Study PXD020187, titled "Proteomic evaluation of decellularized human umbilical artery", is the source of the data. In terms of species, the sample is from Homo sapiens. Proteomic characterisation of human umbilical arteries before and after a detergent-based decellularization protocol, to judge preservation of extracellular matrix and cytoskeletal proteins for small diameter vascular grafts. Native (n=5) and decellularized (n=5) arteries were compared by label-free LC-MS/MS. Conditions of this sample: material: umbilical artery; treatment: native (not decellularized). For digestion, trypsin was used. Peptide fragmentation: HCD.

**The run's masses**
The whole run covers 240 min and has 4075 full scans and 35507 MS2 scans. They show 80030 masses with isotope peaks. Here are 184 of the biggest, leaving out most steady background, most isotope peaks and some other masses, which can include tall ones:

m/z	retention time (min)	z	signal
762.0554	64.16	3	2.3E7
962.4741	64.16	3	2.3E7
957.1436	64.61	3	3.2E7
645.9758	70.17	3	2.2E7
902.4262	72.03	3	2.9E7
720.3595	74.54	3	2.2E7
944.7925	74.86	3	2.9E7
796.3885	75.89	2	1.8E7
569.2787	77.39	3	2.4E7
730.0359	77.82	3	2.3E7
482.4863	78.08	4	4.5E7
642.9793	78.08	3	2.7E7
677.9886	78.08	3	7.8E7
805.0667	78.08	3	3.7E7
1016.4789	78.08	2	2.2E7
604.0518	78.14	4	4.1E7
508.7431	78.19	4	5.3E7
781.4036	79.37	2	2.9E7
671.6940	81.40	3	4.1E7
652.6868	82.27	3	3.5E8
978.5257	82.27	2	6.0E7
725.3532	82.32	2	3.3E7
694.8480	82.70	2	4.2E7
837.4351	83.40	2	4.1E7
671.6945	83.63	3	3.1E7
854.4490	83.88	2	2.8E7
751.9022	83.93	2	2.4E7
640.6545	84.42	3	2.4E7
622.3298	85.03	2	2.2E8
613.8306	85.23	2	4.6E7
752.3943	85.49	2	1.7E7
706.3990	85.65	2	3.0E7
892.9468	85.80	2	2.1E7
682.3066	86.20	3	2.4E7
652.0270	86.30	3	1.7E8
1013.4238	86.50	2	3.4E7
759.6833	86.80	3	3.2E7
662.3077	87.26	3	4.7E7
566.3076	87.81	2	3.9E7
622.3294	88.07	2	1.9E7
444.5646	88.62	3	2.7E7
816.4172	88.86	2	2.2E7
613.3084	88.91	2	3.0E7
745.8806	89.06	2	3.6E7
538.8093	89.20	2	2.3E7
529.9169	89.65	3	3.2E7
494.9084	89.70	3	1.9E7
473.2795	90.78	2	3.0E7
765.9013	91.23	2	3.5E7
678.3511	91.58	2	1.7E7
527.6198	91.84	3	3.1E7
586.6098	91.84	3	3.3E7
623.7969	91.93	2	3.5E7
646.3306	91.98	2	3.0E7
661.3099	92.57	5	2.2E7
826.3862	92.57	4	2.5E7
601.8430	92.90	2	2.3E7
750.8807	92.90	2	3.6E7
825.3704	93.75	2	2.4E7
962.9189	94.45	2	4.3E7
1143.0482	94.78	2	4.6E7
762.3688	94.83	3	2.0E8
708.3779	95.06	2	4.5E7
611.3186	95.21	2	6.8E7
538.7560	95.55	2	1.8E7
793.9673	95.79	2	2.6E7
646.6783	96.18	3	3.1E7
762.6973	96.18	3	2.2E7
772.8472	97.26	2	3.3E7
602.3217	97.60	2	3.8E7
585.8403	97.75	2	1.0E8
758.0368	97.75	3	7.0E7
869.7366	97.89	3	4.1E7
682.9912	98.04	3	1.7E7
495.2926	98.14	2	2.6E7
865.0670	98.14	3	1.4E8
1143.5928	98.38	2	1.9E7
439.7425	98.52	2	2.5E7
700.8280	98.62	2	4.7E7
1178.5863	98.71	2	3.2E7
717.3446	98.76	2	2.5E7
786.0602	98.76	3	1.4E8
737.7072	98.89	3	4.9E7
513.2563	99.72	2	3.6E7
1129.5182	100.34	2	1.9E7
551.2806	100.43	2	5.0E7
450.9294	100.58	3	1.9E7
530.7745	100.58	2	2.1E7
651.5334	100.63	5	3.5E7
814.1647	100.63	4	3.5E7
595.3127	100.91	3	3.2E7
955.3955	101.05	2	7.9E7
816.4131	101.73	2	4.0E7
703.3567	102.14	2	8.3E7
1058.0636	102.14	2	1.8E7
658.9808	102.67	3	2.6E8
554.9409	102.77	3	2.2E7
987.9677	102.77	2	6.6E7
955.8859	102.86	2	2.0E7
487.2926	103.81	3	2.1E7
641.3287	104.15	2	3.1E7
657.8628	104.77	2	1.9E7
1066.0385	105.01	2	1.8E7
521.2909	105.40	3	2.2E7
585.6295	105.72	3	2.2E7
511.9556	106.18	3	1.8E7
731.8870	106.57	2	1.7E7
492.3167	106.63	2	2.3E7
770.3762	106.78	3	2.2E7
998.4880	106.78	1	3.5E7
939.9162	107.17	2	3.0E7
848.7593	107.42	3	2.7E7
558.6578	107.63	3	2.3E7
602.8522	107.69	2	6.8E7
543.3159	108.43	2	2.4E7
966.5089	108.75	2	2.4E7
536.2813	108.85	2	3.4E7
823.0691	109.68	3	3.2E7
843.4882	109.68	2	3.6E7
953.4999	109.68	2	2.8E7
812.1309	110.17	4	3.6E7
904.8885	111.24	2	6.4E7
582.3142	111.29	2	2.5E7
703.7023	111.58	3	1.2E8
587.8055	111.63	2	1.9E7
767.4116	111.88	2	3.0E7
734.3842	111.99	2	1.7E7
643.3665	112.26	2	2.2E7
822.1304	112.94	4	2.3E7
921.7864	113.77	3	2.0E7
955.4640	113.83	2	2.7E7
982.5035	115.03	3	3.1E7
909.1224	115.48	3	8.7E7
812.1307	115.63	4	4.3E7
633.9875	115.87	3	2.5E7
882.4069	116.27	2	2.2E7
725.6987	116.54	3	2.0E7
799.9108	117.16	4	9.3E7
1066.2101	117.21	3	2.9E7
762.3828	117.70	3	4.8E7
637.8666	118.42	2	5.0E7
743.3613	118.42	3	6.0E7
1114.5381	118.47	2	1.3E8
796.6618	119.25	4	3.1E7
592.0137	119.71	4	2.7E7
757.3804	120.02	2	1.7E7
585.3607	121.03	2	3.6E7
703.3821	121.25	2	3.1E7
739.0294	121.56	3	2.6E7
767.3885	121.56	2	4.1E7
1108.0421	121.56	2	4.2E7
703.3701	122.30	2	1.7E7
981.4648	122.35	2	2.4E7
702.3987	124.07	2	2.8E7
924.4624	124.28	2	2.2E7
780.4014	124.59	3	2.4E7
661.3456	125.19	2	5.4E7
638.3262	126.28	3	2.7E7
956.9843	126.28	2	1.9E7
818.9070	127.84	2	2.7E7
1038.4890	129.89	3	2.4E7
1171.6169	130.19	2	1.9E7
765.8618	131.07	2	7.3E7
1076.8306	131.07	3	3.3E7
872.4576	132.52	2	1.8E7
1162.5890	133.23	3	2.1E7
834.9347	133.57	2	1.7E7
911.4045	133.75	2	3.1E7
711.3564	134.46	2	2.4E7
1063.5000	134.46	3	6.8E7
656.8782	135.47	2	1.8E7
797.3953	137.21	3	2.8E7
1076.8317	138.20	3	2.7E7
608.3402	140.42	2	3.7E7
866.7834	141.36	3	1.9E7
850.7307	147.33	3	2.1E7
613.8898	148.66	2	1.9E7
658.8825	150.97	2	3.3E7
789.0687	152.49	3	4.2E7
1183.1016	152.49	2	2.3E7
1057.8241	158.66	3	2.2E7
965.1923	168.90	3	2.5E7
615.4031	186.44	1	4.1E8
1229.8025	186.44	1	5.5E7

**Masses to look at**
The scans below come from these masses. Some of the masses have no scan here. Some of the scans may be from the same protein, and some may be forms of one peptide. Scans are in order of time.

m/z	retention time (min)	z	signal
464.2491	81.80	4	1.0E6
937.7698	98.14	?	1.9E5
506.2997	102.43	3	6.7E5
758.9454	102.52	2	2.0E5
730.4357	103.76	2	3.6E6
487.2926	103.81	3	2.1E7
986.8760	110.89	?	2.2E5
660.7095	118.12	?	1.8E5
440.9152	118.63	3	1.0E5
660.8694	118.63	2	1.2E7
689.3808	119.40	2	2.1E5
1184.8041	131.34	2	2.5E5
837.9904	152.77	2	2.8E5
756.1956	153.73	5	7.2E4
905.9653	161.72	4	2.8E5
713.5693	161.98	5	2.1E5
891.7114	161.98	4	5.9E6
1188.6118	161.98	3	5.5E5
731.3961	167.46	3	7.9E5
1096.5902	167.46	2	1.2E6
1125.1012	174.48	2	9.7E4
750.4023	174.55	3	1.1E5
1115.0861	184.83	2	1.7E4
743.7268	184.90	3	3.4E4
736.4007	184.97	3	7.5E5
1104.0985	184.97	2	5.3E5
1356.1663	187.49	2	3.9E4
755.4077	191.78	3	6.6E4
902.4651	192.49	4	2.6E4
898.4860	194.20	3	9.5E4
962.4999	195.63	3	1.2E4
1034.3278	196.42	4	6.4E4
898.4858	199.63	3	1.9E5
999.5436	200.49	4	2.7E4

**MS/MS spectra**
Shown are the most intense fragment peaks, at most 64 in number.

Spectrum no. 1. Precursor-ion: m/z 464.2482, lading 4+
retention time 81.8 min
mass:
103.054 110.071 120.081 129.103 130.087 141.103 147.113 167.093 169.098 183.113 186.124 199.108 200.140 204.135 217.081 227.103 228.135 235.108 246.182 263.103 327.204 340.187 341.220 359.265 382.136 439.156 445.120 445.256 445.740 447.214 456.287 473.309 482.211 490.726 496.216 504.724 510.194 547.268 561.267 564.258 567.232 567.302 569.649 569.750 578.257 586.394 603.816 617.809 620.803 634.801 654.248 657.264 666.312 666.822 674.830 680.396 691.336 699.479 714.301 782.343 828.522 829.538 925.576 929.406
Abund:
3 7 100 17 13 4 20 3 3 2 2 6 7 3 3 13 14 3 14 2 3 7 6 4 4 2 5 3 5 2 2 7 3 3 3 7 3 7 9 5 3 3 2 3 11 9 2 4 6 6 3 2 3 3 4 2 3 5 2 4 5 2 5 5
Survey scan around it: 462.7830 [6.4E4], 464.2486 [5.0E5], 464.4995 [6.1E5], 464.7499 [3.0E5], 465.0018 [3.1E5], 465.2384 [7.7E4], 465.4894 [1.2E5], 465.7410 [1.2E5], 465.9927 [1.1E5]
Peptide: FDEHQSK[Carbamidomethyl]PEILNLVK
Probability correct: 60%
Alternatives: FDEH[Carbamidomethyl]QSKPEILNLVK (5%)
Positional isomers that this scan does not fully resolve.
Labelled peaks (top candidate): imm(H) at 110.071, imm(F) at 120.081, y1-H2O at 129.103, y1-NH3 at 130.087, y1 at 147.113, PE-CO internal at 199.108, LN-CO internal at 200.140, PE internal at 227.103, LN internal at 228.135, a2 at 235.108, y2 at 246.182, b2 at 263.103, NLV internal at 327.204, PEI internal at 340.187, ILN internal at 341.220, y3 at 359.265, DEH internal at 382.136, y4-NH3 at 456.287, y4 at 473.309, DEHQ internal at 510.194, y14^3 at 569.649, b9-NH3^2 at 569.750, b9^2 at 578.257, y5 at 586.394, b10^2 at 634.801, b5 at 657.264, PEILNL internal at 680.396, b11^2 at 691.336, y6 at 699.479, y7 at 828.522, y8 at 925.576, b7 at 929.406

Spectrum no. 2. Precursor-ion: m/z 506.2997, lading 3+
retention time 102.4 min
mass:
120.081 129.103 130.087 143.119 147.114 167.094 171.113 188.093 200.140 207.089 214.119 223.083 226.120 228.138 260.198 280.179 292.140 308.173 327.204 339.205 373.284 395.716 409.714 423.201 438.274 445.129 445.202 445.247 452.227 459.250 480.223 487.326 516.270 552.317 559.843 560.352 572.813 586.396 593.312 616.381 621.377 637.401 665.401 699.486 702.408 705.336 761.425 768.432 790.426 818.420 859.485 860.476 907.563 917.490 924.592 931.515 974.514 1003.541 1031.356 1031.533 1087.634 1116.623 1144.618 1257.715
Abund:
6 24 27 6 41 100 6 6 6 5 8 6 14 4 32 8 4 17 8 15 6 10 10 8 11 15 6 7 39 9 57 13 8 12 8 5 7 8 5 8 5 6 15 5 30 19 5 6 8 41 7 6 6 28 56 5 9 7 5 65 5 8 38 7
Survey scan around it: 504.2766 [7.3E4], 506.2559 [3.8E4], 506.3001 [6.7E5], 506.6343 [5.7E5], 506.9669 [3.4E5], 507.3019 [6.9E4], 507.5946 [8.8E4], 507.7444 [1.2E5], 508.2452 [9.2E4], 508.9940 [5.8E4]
Peptide: IGDLH[Carbamidomethyl]PQIVNLLK
Probability correct: 90%
Labelled peaks: y1-H2O at 129.103, y1-NH3 at 130.087, a2 at 143.119, y1 at 147.114, b2 at 171.113, y2 at 260.198, IVN internal at 327.204, PQI internal at 339.205, y3 at 373.284, b7^2 at 409.714, DLH[Carbamidomethyl] internal at 423.201, PQIV internal at 438.274, GDLH[Carbamidomethyl] internal at 480.223, y4 at 487.326, PQIVN internal at 552.317, y9^2 at 559.843, b10^2 at 572.813, y5 at 586.396, b5 at 593.312, y10^2 at 616.381, PQIVNL internal at 665.401, y6 at 699.486, y12^2 at 702.408, a7 at 790.426, b7 at 818.420, y8-NH3 at 907.563, y8 at 924.592, b8 at 931.515, a10 at 1116.623, b10 at 1144.618, b11 at 1257.715

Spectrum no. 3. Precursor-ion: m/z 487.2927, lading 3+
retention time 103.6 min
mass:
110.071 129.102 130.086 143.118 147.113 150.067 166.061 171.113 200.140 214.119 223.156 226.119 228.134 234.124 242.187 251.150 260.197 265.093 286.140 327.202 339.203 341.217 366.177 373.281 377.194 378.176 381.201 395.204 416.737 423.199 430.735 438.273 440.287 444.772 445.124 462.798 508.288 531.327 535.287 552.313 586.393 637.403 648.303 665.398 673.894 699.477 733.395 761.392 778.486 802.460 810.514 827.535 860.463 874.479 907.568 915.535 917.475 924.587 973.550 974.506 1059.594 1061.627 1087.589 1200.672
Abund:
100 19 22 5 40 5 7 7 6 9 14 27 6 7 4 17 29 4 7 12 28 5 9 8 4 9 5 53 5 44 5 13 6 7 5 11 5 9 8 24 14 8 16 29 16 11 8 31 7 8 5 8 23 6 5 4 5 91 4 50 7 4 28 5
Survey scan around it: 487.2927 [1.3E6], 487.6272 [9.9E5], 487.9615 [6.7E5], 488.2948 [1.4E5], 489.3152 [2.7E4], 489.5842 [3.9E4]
Against scan 2, this peptide measures about 57.02 Da lighter. Shared peaks include that scan's b2, y1, y2, y3, y5, y6 and y8. Shifted by that mass, divided by the ion's charge: scan 2's b7 to 761.392, b7^2 to 381.201, b8 to 874.479, b10 to 1087.589, b11 to 1200.672.
Peptide: IGDLHPQIVNLLK
Probability correct: 99%
Labelled peaks: imm(H) at 110.071, y1-H2O at 129.102, y1-NH3 at 130.086, a2 at 143.118, y1 at 147.113, b2 at 171.113, NL-CO internal at 200.140, VN internal at 214.119, LH-CO internal at 223.156, PQ internal at 226.119, NL internal at 228.134, y2-H2O at 242.187, LH internal at 251.150, y2 at 260.197, b3 at 286.140, IVN internal at 327.202, PQI internal at 339.203, QIV internal at 341.217, DLH internal at 366.177, y3 at 373.281, b7^2 at 381.201, GDLH internal at 423.199, PQIV internal at 438.273, IVNL internal at 440.287, y8^2 at 462.798, y9^2 at 531.327, PQIVN internal at 552.313, y5 at 586.393, PQIVNL internal at 665.398, y12^2 at 673.894, y6 at 699.477, a7 at 733.395, b7 at 761.392, y7-NH3 at 810.514, y7 at 827.535, b8 at 874.479, y8-NH3 at 907.568, y8 at 924.587, b9 at 973.550, a10 at 1059.594, b10 at 1087.589, b11 at 1200.672

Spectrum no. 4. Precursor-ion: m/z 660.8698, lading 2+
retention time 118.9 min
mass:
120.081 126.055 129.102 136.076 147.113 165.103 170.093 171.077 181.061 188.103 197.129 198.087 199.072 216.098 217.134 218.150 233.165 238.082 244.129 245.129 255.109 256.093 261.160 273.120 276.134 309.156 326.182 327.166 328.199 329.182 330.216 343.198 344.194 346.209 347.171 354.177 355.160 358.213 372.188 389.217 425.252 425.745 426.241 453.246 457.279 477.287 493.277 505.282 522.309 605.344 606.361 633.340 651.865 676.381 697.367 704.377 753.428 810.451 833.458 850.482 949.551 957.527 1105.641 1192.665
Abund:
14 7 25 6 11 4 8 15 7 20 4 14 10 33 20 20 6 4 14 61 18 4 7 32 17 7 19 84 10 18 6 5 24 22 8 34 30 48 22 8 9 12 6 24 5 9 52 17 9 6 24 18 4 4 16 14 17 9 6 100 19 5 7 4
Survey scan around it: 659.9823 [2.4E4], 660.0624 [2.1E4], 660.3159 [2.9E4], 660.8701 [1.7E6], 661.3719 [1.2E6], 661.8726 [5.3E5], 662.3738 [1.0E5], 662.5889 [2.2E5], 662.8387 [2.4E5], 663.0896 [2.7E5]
Peptide: QSGVVPFIFQAK
Probability correct: 99%
Labelled peaks: imm(F) at 120.081, y1-H2O at 129.102, y1 at 147.113, a2 at 188.103, VP internal at 197.129, b2-H2O at 198.087, b2-NH3 at 199.072, b2 at 216.098, PF-CO internal at 217.134, y2 at 218.150, FI-CO internal at 233.165, SGV internal at 244.129, PF internal at 245.129, b3-H2O at 255.109, b3-NH3 at 256.093, FI internal at 261.160, b3 at 273.120, FQ internal at 276.134, y3-H2O at 328.199, y3-NH3 at 329.182, SGVV internal at 343.198, a4 at 344.194, y3 at 346.209, FQA internal at 347.171, b4-H2O at 354.177, b4-NH3 at 355.160, PFI internal at 358.213, b4 at 372.188, IFQ internal at 389.217, y7^2 at 425.745, b5-H2O at 453.246, VPFI internal at 457.279, y4 at 493.277, PFIF internal at 505.282, y5 at 606.361, PFIFQ internal at 633.340, prec-H2O^2 at 651.865, b7-H2O at 697.367, PFIFQA internal at 704.377, y6 at 753.428, b8-H2O at 810.451, y7-NH3 at 833.458, y7 at 850.482, y8 at 949.551, b9-H2O at 957.527, y10 at 1105.641, y11 at 1192.665

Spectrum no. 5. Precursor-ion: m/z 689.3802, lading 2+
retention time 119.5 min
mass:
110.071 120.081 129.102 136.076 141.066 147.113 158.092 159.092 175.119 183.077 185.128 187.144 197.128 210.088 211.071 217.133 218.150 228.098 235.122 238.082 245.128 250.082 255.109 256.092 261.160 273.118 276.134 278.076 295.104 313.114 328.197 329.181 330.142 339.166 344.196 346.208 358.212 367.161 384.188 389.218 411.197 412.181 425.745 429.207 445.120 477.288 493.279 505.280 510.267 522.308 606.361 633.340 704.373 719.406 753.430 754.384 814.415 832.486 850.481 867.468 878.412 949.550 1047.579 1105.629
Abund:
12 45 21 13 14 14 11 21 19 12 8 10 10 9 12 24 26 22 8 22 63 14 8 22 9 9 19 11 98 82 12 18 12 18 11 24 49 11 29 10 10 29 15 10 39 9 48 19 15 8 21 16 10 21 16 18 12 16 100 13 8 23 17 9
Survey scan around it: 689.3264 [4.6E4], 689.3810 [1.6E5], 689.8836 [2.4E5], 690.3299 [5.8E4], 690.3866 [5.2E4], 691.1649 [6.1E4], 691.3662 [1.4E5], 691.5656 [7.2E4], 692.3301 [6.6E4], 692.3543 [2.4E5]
Peptide: unidentified

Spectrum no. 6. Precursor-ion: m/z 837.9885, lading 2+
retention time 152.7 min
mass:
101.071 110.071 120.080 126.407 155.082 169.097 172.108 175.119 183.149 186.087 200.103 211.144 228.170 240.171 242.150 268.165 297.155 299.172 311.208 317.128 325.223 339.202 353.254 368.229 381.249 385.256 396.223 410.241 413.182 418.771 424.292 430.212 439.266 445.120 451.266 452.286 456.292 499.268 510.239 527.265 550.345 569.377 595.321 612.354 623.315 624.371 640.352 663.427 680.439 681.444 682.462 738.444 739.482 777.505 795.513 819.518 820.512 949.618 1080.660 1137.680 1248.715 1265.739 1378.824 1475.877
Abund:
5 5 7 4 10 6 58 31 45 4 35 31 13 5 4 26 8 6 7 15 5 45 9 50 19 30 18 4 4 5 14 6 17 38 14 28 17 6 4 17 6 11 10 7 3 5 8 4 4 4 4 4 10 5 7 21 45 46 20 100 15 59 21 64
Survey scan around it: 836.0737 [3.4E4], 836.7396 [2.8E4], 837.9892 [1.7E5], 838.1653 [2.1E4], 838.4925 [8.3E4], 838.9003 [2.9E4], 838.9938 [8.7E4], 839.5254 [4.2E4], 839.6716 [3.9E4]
Peptide: [Carbamidomethyl]-AAPLQGMLPGLLAPLR
Probability correct: 70%
Labelled peaks: a1 at 101.071, PG internal at 155.082, AP internal at 169.097, a2 at 172.108, y1 at 175.119, PL-CO internal at 183.149, QG internal at 186.087, b2 at 200.103, PL internal at 211.144, LQ internal at 242.150, LPG internal at 268.165, b3 at 297.155, LQG internal at 299.172, QGM internal at 317.128, PLQ internal at 339.202, y3-NH3 at 368.229, LPGL internal at 381.249, y3 at 385.256, PLQG internal at 396.223, b4 at 410.241, y8^2 at 418.771, LQGM internal at 430.212, y4-NH3 at 439.266, PGLLA internal at 452.286, y4 at 456.292, PLQGM internal at 527.265, y5 at 569.377, b6 at 595.321, PLQGML internal at 640.352, y6 at 682.462, y14^2 at 738.444, y7 at 739.482, y9 at 949.618, y10 at 1080.660, y11 at 1137.680, y12-NH3 at 1248.715, y12 at 1265.739, y13 at 1378.824, y14 at 1475.877

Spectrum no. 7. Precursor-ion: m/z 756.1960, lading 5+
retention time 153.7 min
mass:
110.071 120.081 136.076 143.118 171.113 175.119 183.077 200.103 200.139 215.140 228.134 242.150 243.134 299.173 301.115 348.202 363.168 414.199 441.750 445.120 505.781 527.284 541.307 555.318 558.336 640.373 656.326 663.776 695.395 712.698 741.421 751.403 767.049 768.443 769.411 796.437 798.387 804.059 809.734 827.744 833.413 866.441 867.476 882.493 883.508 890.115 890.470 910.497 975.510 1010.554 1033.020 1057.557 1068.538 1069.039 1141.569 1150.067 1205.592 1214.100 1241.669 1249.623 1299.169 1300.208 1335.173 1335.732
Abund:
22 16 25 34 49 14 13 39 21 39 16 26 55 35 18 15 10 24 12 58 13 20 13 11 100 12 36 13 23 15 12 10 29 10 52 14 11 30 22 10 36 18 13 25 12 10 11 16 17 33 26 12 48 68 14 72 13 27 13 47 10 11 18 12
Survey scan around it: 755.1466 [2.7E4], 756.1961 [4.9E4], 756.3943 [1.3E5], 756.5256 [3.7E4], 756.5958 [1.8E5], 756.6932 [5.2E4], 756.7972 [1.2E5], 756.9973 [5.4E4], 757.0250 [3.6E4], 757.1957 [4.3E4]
Peptide: LEIGQDLIQVAVAQYADTVRPEFYFNTHPTK[Carbamidomethyl]R
Probability correct: 70%
Labelled peaks: imm(H) at 110.071, imm(F) at 120.081, imm(Y) at 136.076, IG-CO internal at 143.118, IG internal at 171.113, y1 at 175.119, AQ internal at 200.103, QV-CO internal at 200.139, a2 at 215.140, QV internal at 228.134, IQ internal at 242.150, b2 at 243.134, IGQ internal at 299.173, GQD internal at 301.115, y5^2 at 348.202, AQY internal at 363.168, IGQD internal at 414.199, y4 at 558.336, b6 at 656.326, y5 at 695.395, y17^3 at 712.698, a7 at 741.421, b7-H2O at 751.403, y18^3 at 767.049, b7 at 769.411, y6 at 796.437, y19^3 at 809.734, y20^3 at 833.413, y21^3 at 866.441, b8 at 882.493, y22^3 at 890.115, y7 at 910.497, y15^2 at 975.510, b9 at 1010.554, y16^2 at 1033.020, y8 at 1057.557, y17^2 at 1068.538, y17^2 isotope at 1069.039, y18^2 at 1150.067, y19-NH3^2 at 1205.592, y19^2 at 1214.100, y20^2 at 1249.623

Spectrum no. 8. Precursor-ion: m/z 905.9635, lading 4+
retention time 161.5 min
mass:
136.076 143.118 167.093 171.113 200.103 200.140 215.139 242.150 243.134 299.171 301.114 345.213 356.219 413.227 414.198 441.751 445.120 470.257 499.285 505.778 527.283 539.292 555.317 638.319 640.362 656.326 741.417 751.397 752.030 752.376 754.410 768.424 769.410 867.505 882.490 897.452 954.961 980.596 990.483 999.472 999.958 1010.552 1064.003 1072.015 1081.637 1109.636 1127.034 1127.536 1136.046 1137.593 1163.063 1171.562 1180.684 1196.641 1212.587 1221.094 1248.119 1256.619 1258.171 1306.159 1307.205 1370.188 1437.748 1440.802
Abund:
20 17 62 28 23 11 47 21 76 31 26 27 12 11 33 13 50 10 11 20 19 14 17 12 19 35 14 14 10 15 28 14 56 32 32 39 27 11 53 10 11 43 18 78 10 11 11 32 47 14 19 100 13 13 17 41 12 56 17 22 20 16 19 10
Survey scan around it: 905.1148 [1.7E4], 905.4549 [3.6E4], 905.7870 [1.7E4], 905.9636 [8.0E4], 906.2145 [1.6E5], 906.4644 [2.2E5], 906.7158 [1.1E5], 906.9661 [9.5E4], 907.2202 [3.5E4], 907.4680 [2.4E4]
Peptide: LEIGQDLIQVAVAQYADTVRPEFYFNTH[Carbamidomethyl]PTK
Probability correct: 70%
Labelled peaks: imm(Y) at 136.076, IG-CO internal at 143.118, IG internal at 171.113, AQ internal at 200.103, a2 at 215.139, IQ internal at 242.150, b2 at 243.134, IGQ internal at 299.171, GQD internal at 301.114, y3 at 345.213, b3 at 356.219, IGQD internal at 414.198, y4 at 539.292, b6-H2O at 638.319, b6 at 656.326, a7 at 741.417, b7-H2O at 751.397, b7-NH3 at 752.376, b7 at 769.410, b8 at 882.490, y14^2 at 897.452, y15^2 at 954.961, y16^2 at 990.483, b9 at 1010.552, y17^2 at 1072.015, y18-H2O^2 at 1127.034, y18-NH3^2 at 1127.536, y18^2 at 1136.046, y19^2 at 1171.562, y20-NH3^2 at 1212.587, y20^2 at 1221.094, y21^2 at 1256.619, y22^2 at 1306.159, y23^2 at 1370.188

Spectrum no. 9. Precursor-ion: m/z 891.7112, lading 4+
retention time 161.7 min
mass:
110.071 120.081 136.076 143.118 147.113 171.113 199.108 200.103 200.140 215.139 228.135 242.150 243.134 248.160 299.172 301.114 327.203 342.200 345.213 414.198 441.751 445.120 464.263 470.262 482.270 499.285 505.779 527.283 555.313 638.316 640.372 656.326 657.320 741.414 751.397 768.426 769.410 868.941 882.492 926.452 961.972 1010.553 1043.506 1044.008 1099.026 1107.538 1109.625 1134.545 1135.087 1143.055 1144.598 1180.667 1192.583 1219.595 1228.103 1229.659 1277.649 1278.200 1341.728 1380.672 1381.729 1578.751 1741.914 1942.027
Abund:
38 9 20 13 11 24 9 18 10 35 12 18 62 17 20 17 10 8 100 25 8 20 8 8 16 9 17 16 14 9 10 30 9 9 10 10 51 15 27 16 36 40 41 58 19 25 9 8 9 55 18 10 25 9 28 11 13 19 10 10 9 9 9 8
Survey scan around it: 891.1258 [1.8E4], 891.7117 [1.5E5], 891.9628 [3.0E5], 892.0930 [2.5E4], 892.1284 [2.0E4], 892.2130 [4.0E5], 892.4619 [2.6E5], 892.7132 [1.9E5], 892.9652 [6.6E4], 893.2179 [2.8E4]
Peptide: LEIGQDLIQVAVAQYADTVRPEFYFNTHPTK
Probability correct: 99%
Labelled peaks: imm(H) at 110.071, imm(F) at 120.081, imm(Y) at 136.076, IG-CO internal at 143.118, y1 at 147.113, IG internal at 171.113, PT internal at 199.108, AQ internal at 200.103, QV-CO internal at 200.140, a2 at 215.139, QV internal at 228.135, IQ internal at 242.150, b2 at 243.134, y2 at 248.160, IGQ internal at 299.172, GQD internal at 301.114, y3-H2O at 327.203, DLI internal at 342.200, y3 at 345.213, IGQD internal at 414.198, y4-H2O at 464.263, QDLI internal at 470.262, y4 at 482.270, b6-H2O at 638.316, b6 at 656.326, a7 at 741.414, b7-H2O at 751.397, b7 at 769.410, y14^2 at 868.941, b8 at 882.492, y15^2 at 926.452, y16^2 at 961.972, b9 at 1010.553, y17^2 at 1043.506, y17^2 isotope at 1044.008, y18-NH3^2 at 1099.026, y18^2 at 1107.538, b10 at 1109.625, y19-NH3^2 at 1134.545, y19^2 at 1143.055, b11 at 1180.667, y20^2 at 1192.583, y21-NH3^2 at 1219.595, y21^2 at 1228.103, y22^2 at 1277.649, y11 at 1380.672

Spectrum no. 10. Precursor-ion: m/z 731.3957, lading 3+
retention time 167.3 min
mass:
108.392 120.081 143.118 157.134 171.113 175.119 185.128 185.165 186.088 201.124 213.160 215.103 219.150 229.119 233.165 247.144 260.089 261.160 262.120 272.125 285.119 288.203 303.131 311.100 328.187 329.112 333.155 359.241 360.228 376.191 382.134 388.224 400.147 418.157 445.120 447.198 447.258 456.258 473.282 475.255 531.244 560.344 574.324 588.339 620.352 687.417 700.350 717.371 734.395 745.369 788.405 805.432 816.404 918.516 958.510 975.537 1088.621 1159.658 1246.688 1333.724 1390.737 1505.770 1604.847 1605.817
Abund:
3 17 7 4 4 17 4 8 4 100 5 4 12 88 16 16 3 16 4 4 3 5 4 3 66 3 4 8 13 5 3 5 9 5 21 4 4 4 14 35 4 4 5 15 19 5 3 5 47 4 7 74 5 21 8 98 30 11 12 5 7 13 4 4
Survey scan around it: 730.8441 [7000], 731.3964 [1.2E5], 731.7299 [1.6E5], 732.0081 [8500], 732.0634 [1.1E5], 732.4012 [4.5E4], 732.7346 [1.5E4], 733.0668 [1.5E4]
Peptide: DIVFLVDGSSALGLANFNAIR
Probability correct: 99%
Labelled peaks: imm(F) at 120.081, LG-CO internal at 143.118, AL-CO internal at 157.134, LG internal at 171.113, y1 at 175.119, AL internal at 185.128, IV-CO internal at 185.165, AN internal at 186.088, a2 at 201.124, IV internal at 213.160, VD internal at 215.103, VF-CO internal at 219.150, b2 at 229.119, FL-CO internal at 233.165, VF internal at 247.144, DGS internal at 260.089, FL internal at 261.160, NF internal at 262.120, VDG internal at 272.125, y2 at 288.203, GSSA internal at 303.131, b3 at 328.187, ANF internal at 333.155, y3 at 359.241, IVF internal at 360.228, ANFN internal at 447.198, a4 at 447.258, y4-NH3 at 456.258, y4 at 473.282, b4 at 475.255, a5 at 560.344, b5 at 588.339, y5 at 620.352, y6-NH3 at 717.371, y6 at 734.395, y7-NH3 at 788.405, y7 at 805.432, y8 at 918.516, y9-NH3 at 958.510, y9 at 975.537, y10 at 1088.621, y11 at 1159.658, y12 at 1246.688, y13 at 1333.724, y14 at 1390.737, y15 at 1505.770, y16 at 1604.847

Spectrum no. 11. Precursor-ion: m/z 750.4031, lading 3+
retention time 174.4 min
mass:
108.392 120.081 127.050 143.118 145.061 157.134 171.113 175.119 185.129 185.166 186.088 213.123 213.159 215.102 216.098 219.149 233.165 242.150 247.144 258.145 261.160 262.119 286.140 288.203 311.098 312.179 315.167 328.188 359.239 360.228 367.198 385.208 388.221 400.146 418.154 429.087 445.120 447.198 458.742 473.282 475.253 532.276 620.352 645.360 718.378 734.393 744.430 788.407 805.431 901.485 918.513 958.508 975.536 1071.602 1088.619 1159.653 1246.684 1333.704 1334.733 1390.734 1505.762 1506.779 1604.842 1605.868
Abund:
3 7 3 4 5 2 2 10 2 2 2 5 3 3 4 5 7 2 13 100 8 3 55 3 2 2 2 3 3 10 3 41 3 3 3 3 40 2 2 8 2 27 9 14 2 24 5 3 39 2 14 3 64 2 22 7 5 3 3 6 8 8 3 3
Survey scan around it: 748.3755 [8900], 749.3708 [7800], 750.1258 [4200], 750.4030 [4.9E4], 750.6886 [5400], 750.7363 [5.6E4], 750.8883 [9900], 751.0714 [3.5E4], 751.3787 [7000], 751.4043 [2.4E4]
Compared with scan 10, this peptide measures about 57.02 Da heavier. Shared peaks include that scan's y8, y9, y10, y11, y12, y14, y15 and y16. Moved by the same mass: scan 10's b2 to 286.140, b3 to 385.208, b4 to 532.276, b5 to 645.360.
Peptide: [Carbamidomethyl]-DIVFLVDGSSALGLANFNAIR
Probability correct: 70%
Labelled peaks: imm(F) at 120.081, LG-CO internal at 143.118, a1 at 145.061, AL-CO internal at 157.134, LG internal at 171.113, y1 at 175.119, AL internal at 185.129, IV-CO internal at 185.166, AN internal at 186.088, IV internal at 213.159, VD internal at 215.102, VF-CO internal at 219.149, FL-CO internal at 233.165, ALG internal at 242.150, VF internal at 247.144, a2 at 258.145, FL internal at 261.160, NF internal at 262.119, b2 at 286.140, y2 at 288.203, LVD internal at 328.188, y3 at 359.239, IVF internal at 360.228, b3-H2O at 367.198, b3 at 385.208, ANFN internal at 447.198, y4 at 473.282, FLVD internal at 475.253, b4 at 532.276, y5 at 620.352, b5 at 645.360, y6 at 734.393, b6 at 744.430, y7-NH3 at 788.407, y7 at 805.431, y8-NH3 at 901.485, y8 at 918.513, y9-NH3 at 958.508, y9 at 975.536, y10-NH3 at 1071.602, y10 at 1088.619, y11 at 1159.653, y12 at 1246.684, y14 at 1390.734, y15 at 1505.762, y15 isotope at 1506.779, y16 at 1604.842

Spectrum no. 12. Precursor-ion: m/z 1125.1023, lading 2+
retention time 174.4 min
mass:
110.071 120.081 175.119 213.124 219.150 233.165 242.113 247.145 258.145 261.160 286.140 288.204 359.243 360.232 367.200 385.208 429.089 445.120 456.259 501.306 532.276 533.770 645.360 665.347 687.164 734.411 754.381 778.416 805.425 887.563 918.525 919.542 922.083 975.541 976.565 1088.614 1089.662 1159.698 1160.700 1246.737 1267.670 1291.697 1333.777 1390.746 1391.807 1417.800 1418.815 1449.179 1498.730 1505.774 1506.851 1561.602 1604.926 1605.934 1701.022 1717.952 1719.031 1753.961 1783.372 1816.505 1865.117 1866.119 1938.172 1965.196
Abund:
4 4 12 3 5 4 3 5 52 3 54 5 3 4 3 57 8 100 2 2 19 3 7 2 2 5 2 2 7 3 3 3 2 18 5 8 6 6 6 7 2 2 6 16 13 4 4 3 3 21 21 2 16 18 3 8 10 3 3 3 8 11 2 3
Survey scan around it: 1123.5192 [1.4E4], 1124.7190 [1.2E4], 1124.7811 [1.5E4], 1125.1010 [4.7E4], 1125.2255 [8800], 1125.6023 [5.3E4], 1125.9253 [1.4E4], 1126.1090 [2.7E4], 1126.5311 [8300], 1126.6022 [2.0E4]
Relative to scan 10, the neutral mass is about 57.02 Da heavier. Recurring here: scan 10's y2, y3, y7, y8, y9, y10, y14 and y15. Shifted by that mass: scan 10's b2 to 286.140, b3 to 385.208, b4 to 532.276, b5 to 645.360.
Peptide: [Carbamidomethyl]-DIVFLVDGSSALGLANFNAIR
Probability correct: 75%
Labelled peaks: imm(F) at 120.081, y1 at 175.119, VF-CO internal at 219.150, FL-CO internal at 233.165, VF internal at 247.145, a2 at 258.145, FL internal at 261.160, b2 at 286.140, y2 at 288.204, y3 at 359.243, IVF internal at 360.232, b3-H2O at 367.200, b3 at 385.208, y4-NH3 at 456.259, b4 at 532.276, b5 at 645.360, y7 at 805.425, y8 at 918.525, y9 at 975.541, y10 at 1088.614, y14 at 1390.746, y15 at 1505.774, y17 at 1717.952

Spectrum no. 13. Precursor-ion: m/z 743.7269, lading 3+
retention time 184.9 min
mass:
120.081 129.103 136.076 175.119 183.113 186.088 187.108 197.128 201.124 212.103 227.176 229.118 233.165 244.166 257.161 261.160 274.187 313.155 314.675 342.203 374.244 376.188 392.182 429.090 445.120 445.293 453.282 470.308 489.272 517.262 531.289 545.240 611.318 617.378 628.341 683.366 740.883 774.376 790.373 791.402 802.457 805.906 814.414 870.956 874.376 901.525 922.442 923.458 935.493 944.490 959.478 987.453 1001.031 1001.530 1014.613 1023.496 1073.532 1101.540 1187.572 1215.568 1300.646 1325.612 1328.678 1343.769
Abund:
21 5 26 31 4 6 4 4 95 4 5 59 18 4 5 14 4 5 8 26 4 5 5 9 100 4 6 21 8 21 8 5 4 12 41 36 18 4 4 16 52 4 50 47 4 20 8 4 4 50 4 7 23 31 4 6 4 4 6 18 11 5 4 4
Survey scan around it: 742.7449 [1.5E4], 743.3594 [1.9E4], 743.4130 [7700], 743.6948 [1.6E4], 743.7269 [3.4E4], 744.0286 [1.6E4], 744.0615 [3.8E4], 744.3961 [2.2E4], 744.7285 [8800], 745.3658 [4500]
Peptide: DILFLFDGSANLVGQFPVVR, carrying a sodium ion in place of a proton (+21.982 Da) at an undetermined site
Probability correct: 90%
Labelled peaks: imm(F) at 120.081, y1 at 175.119, AN internal at 186.088, PV internal at 197.128, a2 at 201.124, IL internal at 227.176, b2 at 229.118, LF-CO internal at 233.165, y2-NH3 at 257.161, LF internal at 261.160, y2 at 274.187, b3 at 342.203, ILF internal at 374.244, y4-NH3 at 453.282, y4 at 470.308, b4 at 489.272, FLFD[Cation:Na] internal at 545.240, y5 at 617.378, y14^2 at 740.883, y7 at 802.457, y15-NH3^2 at 805.906, y15^2 at 814.414, y16^2 at 870.956, y8 at 901.525, y17-H2O^2 at 935.493, y17^2 at 944.490, y18^2 at 1001.031, y18^2 isotope at 1001.530, y9 at 1014.613, a11 at 1187.572, b11 at 1215.568

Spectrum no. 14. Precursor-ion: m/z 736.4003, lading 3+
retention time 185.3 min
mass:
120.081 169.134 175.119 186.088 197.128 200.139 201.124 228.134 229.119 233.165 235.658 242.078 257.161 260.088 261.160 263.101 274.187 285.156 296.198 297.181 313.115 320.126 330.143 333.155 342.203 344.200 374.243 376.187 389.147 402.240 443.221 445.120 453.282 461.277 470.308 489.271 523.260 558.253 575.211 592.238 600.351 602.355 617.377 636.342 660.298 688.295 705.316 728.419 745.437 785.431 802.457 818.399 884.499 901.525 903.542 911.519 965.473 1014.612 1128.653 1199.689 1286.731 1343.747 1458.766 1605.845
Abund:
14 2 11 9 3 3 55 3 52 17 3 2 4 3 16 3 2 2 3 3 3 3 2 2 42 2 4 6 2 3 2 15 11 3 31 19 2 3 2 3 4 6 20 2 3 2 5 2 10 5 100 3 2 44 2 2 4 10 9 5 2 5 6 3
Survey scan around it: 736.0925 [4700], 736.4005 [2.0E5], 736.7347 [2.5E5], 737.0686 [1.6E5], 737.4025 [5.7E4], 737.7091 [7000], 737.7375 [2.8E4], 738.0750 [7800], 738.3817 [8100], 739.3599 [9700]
Compared with scan 13, this peptide measures about 21.98 Da lighter. Recurring here: that scan's b4, y1, y2, y4, y5, y7, y8 and y9.
Peptide: DILFLFDGSANLVGQFPVVR
Probability correct: 99%
Labelled peaks: imm(F) at 120.081, PV-CO internal at 169.134, y1 at 175.119, AN internal at 186.088, PV internal at 197.128, NL-CO internal at 200.139, a2 at 201.124, NL internal at 228.134, b2 at 229.119, LF-CO internal at 233.165, y4^2 at 235.658, DGS-H2O internal at 242.078, y2-NH3 at 257.161, DGS internal at 260.088, LF internal at 261.160, FD internal at 263.101, y2 at 274.187, VGQ internal at 285.156, PVV internal at 296.198, FDG internal at 320.126, GSAN internal at 330.143, GQF internal at 333.155, b3 at 342.203, ILF internal at 374.243, LFD internal at 376.187, y4-NH3 at 453.282, a4 at 461.277, y4 at 470.308, b4 at 489.271, y11^2 at 600.351, b5 at 602.355, y5 at 617.377, y6 at 745.437, y7-NH3 at 785.431, y7 at 802.457, y8-NH3 at 884.499, y8 at 901.525, y9 at 1014.612, y10 at 1128.653, y11 at 1199.689, y12 at 1286.731, y13 at 1343.747, y14 at 1458.766, y15 at 1605.845

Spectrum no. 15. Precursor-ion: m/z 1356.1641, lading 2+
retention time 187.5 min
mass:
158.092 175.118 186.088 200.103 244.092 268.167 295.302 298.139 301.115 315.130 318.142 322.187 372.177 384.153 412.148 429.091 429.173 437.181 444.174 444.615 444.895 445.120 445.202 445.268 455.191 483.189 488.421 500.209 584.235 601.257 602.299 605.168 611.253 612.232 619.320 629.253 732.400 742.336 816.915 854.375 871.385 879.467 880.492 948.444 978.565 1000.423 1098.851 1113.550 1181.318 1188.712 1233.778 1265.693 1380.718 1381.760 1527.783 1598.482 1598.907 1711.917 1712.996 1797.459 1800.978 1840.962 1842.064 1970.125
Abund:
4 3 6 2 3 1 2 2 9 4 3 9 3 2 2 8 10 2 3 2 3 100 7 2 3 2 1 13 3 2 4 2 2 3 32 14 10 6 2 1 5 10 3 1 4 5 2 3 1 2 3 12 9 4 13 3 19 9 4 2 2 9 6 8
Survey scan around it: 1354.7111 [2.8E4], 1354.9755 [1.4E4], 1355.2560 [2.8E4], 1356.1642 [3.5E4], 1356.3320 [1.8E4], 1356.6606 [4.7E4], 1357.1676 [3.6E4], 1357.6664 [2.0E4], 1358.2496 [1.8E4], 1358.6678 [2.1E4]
Peptide: [Carbamidomethyl]-GADQAELEEIAFDSSLVFIPAEFR
Probability correct: 75%
Labelled peaks: a2 at 158.092, y1 at 175.118, b2 at 186.088, QA internal at 200.103, DQ internal at 244.092, PAE internal at 298.139, b3 at 301.115, ADQ internal at 315.130, y2 at 322.187, ELE internal at 372.177, b4-NH3 at 412.148, b4 at 429.173, DQAE internal at 444.174, b5-NH3 at 483.189, b5 at 500.209, a6 at 601.257, y5-NH3 at 602.299, b6-NH3 at 612.232, y5 at 619.320, b6 at 629.253, y6 at 732.400, b7 at 742.336, b8 at 871.385, y7 at 879.467, b9 at 1000.423, y11 at 1265.693, y12 at 1380.718, y13 at 1527.783, y15 at 1711.917, y16 at 1840.962

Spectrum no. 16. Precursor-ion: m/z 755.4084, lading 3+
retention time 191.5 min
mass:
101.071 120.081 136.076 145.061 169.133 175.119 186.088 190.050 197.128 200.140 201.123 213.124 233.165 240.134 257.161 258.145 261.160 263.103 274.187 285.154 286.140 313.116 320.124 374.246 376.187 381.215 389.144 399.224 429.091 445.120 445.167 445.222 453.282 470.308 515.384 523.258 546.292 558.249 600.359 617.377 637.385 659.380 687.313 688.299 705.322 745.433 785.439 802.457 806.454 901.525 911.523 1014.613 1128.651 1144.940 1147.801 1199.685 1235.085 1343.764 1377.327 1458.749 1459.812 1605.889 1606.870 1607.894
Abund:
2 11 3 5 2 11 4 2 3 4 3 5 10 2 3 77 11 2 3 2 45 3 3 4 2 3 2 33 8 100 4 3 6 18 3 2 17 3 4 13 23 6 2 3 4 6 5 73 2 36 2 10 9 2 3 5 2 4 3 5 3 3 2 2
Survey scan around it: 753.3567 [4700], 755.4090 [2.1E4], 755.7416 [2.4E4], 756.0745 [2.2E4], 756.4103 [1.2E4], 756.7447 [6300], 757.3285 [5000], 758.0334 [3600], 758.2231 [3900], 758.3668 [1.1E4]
Relative to scan 14, the neutral mass is about 57.02 Da heavier. The peaks in common include scan 14's y4, y5, y6, y7, y8, y9, y10 and y11. Moved by the same mass: that scan's b2 to 286.140, b3 to 399.224, b4 to 546.292, b5 to 659.380.
Peptide: [Carbamidomethyl]-DILFLFDGSANLVGQFPVVR
Probability correct: 65%
Labelled peaks: imm(Q) at 101.071, imm(F) at 120.081, a1 at 145.061, PV-CO internal at 169.133, y1 at 175.119, AN internal at 186.088, PV internal at 197.128, LF-CO internal at 233.165, y2-NH3 at 257.161, a2 at 258.145, LF internal at 261.160, FD internal at 263.103, y2 at 274.187, VGQ internal at 285.154, b2 at 286.140, FDG internal at 320.124, ILF internal at 374.246, LFD internal at 376.187, b3-H2O at 381.215, b3 at 399.224, y4-NH3 at 453.282, y4 at 470.308, FLFD internal at 523.258, b4 at 546.292, y5 at 617.377, b5 at 659.380, y6 at 745.433, y7-NH3 at 785.439, y7 at 802.457, y8 at 901.525, y9 at 1014.613, y10 at 1128.651, y11 at 1199.685

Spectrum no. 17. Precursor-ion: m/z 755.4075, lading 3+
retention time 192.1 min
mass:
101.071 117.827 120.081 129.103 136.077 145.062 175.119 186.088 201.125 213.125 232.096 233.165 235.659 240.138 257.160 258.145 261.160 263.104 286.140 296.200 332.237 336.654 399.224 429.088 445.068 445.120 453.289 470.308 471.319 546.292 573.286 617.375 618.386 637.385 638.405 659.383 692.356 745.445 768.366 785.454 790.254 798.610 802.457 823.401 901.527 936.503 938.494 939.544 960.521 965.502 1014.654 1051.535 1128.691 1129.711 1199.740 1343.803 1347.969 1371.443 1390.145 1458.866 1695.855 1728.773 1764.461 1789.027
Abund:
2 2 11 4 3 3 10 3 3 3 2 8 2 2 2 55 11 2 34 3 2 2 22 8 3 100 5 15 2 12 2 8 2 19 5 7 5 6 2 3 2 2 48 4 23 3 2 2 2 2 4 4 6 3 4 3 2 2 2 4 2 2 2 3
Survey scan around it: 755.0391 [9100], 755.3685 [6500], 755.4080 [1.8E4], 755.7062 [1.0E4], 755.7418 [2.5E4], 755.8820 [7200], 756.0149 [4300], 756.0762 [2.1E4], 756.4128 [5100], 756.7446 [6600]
Against scan 14, this peptide measures about 57.02 Da heavier. Shared peaks include scan 14's y1, y4, y4^2, y5, y7 and y8. Shifted by that mass: that scan's b2 to 286.140, b3 to 399.224, b4 to 546.292, b5 to 659.383.
Peptide: [Carbamidomethyl]-DILFLFDGSANLVGQFPVVR
Probability correct: 75%
Labelled peaks: imm(Q) at 101.071, imm(F) at 120.081, a1 at 145.062, y1 at 175.119, AN internal at 186.088, LF-CO internal at 233.165, y4^2 at 235.659, y2-NH3 at 257.160, a2 at 258.145, LF internal at 261.160, FD internal at 263.104, b2 at 286.140, b3 at 399.224, y4 at 470.308, b4 at 546.292, y5 at 617.375, b5 at 659.383, y7 at 802.457, y8 at 901.527

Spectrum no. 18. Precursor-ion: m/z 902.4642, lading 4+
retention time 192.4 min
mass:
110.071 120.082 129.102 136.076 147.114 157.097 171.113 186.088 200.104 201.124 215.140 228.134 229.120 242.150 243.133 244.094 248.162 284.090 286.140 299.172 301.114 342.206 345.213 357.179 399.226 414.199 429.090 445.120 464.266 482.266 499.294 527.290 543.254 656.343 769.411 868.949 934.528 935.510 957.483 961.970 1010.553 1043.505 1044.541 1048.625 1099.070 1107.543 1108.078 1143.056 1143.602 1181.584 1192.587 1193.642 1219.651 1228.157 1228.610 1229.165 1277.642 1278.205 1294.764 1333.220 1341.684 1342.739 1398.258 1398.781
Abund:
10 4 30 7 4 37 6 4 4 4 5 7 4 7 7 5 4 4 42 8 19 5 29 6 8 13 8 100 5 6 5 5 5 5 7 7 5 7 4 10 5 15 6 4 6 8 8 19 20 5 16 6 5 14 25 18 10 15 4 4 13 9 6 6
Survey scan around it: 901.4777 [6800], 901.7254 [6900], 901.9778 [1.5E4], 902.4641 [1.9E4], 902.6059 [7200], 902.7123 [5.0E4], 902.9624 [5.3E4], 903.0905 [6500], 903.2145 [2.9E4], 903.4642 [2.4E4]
Relative to scan 9, the neutral mass is about 43.01 Da heavier. Recurring here: that scan's y4, y14^2, y16^2, y17^2, y18^2, y19^2, y20^2 and y22^2. Shifted by that mass: that scan's b2 to 286.140.
Peptide: [Carbamyl]-LEIGQDLIQVAVAQYADTVRPEFYFNTHPTK
Probability correct: 80%
Labelled peaks: imm(H) at 110.071, imm(F) at 120.082, a1 at 129.102, imm(Y) at 136.076, y1 at 147.114, b1 at 157.097, IG internal at 171.113, GQ internal at 186.088, AQ internal at 200.104, TV internal at 201.124, EI-CO internal at 215.140, QV internal at 228.134, DL internal at 229.120, IQ internal at 242.150, EI internal at 243.133, QD internal at 244.094, y2 at 248.162, b2 at 286.140, IGQ internal at 299.172, GQD internal at 301.114, y3 at 345.213, QDL internal at 357.179, b3 at 399.226, y7-NH3^2 at 414.199, y4-H2O at 464.266, y4 at 482.266, y14^2 at 868.949, y16^2 at 961.970, y17^2 at 1043.505, y18^2 at 1107.543, y19^2 at 1143.056, y20^2 at 1192.587, y22^2 at 1277.642, y23^2 at 1341.684

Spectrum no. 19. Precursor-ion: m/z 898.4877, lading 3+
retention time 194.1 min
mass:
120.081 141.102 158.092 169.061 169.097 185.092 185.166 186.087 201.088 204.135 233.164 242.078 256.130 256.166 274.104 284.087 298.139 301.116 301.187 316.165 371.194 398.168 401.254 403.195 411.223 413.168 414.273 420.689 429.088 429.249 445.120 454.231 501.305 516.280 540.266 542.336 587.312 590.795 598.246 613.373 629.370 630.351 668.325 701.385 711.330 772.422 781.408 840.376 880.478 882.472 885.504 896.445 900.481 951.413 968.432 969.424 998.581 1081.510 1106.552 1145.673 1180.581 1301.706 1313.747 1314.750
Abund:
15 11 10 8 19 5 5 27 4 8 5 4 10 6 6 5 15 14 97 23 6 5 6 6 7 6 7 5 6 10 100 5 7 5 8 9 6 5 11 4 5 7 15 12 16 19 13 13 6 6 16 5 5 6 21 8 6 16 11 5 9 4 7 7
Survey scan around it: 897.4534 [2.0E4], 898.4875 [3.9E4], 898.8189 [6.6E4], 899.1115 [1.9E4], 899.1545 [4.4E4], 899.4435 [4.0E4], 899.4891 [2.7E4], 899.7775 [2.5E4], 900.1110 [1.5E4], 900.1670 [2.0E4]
Peptide: no reliable match

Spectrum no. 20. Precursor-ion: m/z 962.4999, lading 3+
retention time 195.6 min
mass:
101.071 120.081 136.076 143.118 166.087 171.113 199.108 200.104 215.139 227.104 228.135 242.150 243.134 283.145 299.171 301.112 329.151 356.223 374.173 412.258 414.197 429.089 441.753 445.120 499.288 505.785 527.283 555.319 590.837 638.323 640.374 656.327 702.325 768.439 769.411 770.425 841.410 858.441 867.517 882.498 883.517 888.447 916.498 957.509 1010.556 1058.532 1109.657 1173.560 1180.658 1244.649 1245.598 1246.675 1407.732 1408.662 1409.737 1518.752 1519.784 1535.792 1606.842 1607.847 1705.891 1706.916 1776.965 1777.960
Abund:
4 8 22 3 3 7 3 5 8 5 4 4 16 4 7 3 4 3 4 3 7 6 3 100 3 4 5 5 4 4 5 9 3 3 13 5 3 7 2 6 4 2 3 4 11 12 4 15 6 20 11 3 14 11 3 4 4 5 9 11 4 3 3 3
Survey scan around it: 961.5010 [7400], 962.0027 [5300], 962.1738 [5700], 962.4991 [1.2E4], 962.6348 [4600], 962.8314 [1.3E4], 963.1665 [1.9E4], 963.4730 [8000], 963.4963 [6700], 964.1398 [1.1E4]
Compared with scan 9, the neutral mass is about 678.34 Da lighter. Recurring here: scan 9's b2, b6, b7, b8, b9 and b11.
Peptide: LEIGQDLIQVAVAQYADTVRPEFYF
Probability correct: 99%
Labelled peaks: imm(Q) at 101.071, imm(F) at 120.081, imm(Y) at 136.076, y1 at 166.087, a2 at 215.139, AVA internal at 242.150, b2 at 243.134, IGQ internal at 299.171, GQD internal at 301.112, y2 at 329.151, b3 at 356.223, PEF internal at 374.173, IQVA internal at 412.258, IGQD internal at 414.197, b6-H2O at 638.323, b6 at 656.327, b7 at 769.411, b8 at 882.498, b9 at 1010.556, y8 at 1058.532, y9 at 1173.560, b11 at 1180.658

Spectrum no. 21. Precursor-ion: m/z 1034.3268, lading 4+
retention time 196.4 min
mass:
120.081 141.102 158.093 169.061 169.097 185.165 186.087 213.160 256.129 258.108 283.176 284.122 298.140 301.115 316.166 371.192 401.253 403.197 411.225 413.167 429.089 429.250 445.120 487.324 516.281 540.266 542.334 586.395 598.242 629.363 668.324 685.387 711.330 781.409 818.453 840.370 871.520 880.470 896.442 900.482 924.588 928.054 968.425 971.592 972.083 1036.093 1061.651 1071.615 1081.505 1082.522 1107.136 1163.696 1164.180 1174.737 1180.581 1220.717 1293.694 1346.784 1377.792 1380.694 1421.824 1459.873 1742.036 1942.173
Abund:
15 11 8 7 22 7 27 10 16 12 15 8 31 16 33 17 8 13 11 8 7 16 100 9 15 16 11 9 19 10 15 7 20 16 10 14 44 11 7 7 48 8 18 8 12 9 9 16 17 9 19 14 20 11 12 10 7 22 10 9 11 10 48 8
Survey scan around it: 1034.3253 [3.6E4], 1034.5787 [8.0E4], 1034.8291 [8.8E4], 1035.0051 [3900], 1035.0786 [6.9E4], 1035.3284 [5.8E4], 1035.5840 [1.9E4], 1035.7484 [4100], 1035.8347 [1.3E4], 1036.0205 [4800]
Against scan 2, this peptide measures about 2617.40 Da heavier. The peaks in common include scan 2's y4, y5 and y8.
Peptide: NADPAELEQIVLSPAFILAAESLPK[Carbamidomethyl]IGDLHPQIVNLLK
Probability correct: 75%
Labelled peaks: imm(F) at 120.081, PA-CO internal at 141.102, a2 at 158.093, b2-NH3 at 169.061, PA internal at 169.097, IV-CO internal at 185.165, b2 at 186.087, IV internal at 213.160, SPA internal at 256.129, EQ internal at 258.108, PK[Carbamidomethyl] internal at 283.176, ADP internal at 284.122, PAE internal at 298.140, b3 at 301.115, PAF internal at 316.166, LEQ internal at 371.192, SPAF internal at 403.197, PAEL internal at 411.225, DPAE internal at 413.167, PAFI internal at 429.250, y4 at 487.324, PAELE internal at 540.266, PAFIL internal at 542.334, y5 at 586.395, b6 at 598.242, PAELEQ internal at 668.324, b7 at 711.330, b8 at 840.370, y15^2 at 871.520, y8 at 924.588, y16^2 at 928.054, b9 at 968.425, y17^2 at 971.592, y18^2 at 1036.093, y9 at 1061.651, y19^2 at 1071.615, b10 at 1081.505, y20^2 at 1107.136, y21^2 at 1163.696, y10 at 1174.737, b11 at 1180.581, y12 at 1346.784, y25^2 at 1377.792, b13 at 1380.694, y13 at 1459.873, y15 at 1742.036, y17 at 1942.173

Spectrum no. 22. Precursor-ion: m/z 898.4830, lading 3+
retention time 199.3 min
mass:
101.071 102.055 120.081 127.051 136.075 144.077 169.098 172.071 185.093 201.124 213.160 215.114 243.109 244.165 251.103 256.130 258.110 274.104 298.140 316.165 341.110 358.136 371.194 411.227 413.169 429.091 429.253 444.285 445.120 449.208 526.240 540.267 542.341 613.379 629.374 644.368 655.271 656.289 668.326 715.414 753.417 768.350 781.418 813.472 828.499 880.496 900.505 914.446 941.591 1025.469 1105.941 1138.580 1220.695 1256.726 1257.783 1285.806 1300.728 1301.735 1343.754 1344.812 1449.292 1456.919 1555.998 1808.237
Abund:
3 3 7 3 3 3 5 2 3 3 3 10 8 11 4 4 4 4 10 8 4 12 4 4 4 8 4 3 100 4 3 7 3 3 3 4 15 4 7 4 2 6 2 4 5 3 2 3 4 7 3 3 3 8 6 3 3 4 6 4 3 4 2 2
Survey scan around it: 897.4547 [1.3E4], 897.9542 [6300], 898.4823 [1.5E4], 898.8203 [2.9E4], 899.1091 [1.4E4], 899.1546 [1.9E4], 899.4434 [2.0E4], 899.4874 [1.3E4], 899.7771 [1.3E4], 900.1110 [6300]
Peptide: [Carbamidomethyl]-NADPAELEQIVLSPAFILAAESLPK
Probability correct: 40%
Labelled peaks: imm(Q) at 101.071, imm(E) at 102.055, imm(F) at 120.081, a1 at 144.077, b1 at 172.071, a2 at 215.114, b2 at 243.109, y2 at 244.165, SPA internal at 256.130, PAE internal at 298.140, PAF internal at 316.165, b3-NH3 at 341.110, b3 at 358.136, LEQ internal at 371.194, PAEL internal at 411.227, DPAE internal at 413.169, PAFI internal at 429.253, y4 at 444.285, PAELE internal at 540.267, y6 at 644.368, b6 at 655.271, PAELEQ internal at 668.326, b7 at 768.350, b9 at 1025.469, y12 at 1256.726, y13 at 1343.754

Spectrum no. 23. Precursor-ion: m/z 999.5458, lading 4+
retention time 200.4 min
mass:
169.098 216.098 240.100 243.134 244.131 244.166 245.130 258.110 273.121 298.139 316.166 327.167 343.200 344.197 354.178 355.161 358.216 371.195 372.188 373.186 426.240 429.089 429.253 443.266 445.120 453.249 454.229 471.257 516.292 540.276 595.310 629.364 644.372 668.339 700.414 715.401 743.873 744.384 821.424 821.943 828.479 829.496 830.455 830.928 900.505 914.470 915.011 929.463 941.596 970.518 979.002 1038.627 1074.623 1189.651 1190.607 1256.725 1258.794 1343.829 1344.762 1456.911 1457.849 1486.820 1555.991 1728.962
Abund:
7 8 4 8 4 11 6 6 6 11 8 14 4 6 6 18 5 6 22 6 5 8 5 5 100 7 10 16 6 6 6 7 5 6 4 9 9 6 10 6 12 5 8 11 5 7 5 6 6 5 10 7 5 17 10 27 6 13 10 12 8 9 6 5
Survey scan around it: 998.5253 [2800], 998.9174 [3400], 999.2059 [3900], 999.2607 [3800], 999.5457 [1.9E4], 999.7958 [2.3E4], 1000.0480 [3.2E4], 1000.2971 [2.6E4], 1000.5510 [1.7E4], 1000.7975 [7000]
Peptide: QSGVVPFIFQAK[Carbamidomethyl]NADPAELEQIVLSPAFILAAESLPK
Probability correct: 30%
Labelled peaks: b2 at 216.098, SGV internal at 244.131, y2 at 244.166, b3 at 273.121, PAE internal at 298.139, PAF internal at 316.166, SGVV internal at 343.200, VPF internal at 344.197, b4-H2O at 354.178, b4-NH3 at 355.161, LEQ internal at 371.195, b4 at 372.188, PAFI internal at 429.253, VVPF internal at 443.266, b5-H2O at 453.249, b5-NH3 at 454.229, b5 at 471.257, y6 at 644.372, y7 at 715.401, b15-H2O^2 at 821.424, y8 at 828.479, b17^2 at 914.470, b18^2 at 979.002, y12 at 1256.725

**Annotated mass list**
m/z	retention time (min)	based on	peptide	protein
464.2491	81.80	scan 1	FDEHQSK[Carbamidomethyl]PEILNLVK (uncertain)	COL6A3, if the peptide is right
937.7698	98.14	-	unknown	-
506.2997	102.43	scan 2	IGDLH[Carbamidomethyl]PQIVNLLK	COL6A3
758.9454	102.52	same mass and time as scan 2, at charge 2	IGDLH[Carbamidomethyl]PQIVNLLK	COL6A3
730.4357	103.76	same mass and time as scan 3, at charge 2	IGDLHPQIVNLLK	COL6A3
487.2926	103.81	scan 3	IGDLHPQIVNLLK	COL6A3
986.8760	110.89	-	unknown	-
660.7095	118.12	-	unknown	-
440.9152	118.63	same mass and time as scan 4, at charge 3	QSGVVPFIFQAK	COL6A3
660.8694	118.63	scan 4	QSGVVPFIFQAK	COL6A3
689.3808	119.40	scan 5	unknown	-
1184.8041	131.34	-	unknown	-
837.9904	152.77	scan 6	[Carbamidomethyl]-AAPLQGMLPGLLAPLR (uncertain)	COL6A3, if the peptide is right
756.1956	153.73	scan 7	LEIGQDLIQVAVAQYADTVRPEFYFNTHPTK[Carbamidomethyl]R (uncertain)	COL6A3, if the peptide is right
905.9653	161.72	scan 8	LEIGQDLIQVAVAQYADTVRPEFYFNTH[Carbamidomethyl]PTK (uncertain)	COL6A3, if the peptide is right
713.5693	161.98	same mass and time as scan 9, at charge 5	LEIGQDLIQVAVAQYADTVRPEFYFNTHPTK	COL6A3
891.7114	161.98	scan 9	LEIGQDLIQVAVAQYADTVRPEFYFNTHPTK	COL6A3
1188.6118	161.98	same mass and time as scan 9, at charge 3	LEIGQDLIQVAVAQYADTVRPEFYFNTHPTK	COL6A3
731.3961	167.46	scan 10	DIVFLVDGSSALGLANFNAIR	COL6A3
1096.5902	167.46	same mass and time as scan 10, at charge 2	DIVFLVDGSSALGLANFNAIR	COL6A3
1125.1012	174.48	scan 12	[Carbamidomethyl]-DIVFLVDGSSALGLANFNAIR (uncertain)	COL6A3, if the peptide is right
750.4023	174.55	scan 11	[Carbamidomethyl]-DIVFLVDGSSALGLANFNAIR (uncertain)	COL6A3, if the peptide is right
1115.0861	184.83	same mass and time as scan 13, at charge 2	DILFLFDGSANLVGQFPVVR and a sodium ion in place of a proton (+21.982 Da), position not fixed by the fragments	COL6A3
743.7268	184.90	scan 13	DILFLFDGSANLVGQFPVVR plus a sodium ion in place of a proton (+21.982 Da), site not determined	COL6A3
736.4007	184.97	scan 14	DILFLFDGSANLVGQFPVVR	COL6A3
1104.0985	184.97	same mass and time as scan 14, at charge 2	DILFLFDGSANLVGQFPVVR	COL6A3
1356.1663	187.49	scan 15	[Carbamidomethyl]-GADQAELEEIAFDSSLVFIPAEFR (uncertain)	COL6A3, if the peptide is right
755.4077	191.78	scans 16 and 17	[Carbamidomethyl]-DILFLFDGSANLVGQFPVVR (uncertain)	COL6A3, if the peptide is right
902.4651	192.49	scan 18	[Carbamyl]-LEIGQDLIQVAVAQYADTVRPEFYFNTHPTK (uncertain)	COL6A3, if the peptide is right
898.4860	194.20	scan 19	unknown	-
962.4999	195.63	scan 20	LEIGQDLIQVAVAQYADTVRPEFYF	COL6A3
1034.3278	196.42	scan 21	NADPAELEQIVLSPAFILAAESLPK[Carbamidomethyl]IGDLHPQIVNLLK (uncertain)	COL6A3, if the peptide is right
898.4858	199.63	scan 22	[Carbamidomethyl]-NADPAELEQIVLSPAFILAAESLPK (only a guess)	COL6A3, if the peptide is right
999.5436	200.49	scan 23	QSGVVPFIFQAK[Carbamidomethyl]NADPAELEQIVLSPAFILAAESLPK (only a guess)	COL6A3, if the peptide is right

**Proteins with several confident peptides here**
- Scans 2, 3, 4, 9, 10, 13, 14 and 20: 6 peptides of Collagen alpha-3(VI) chain (COL6A3, P12111). These scans cover residues 445-465, 475-505, 837-856, 965-976 and 1002-1014 of its 3177 residues. Scans 1, 6, 7, 8, 11, 12, 15, 16, 17, 18, 21, 22 and 23 may belong here too.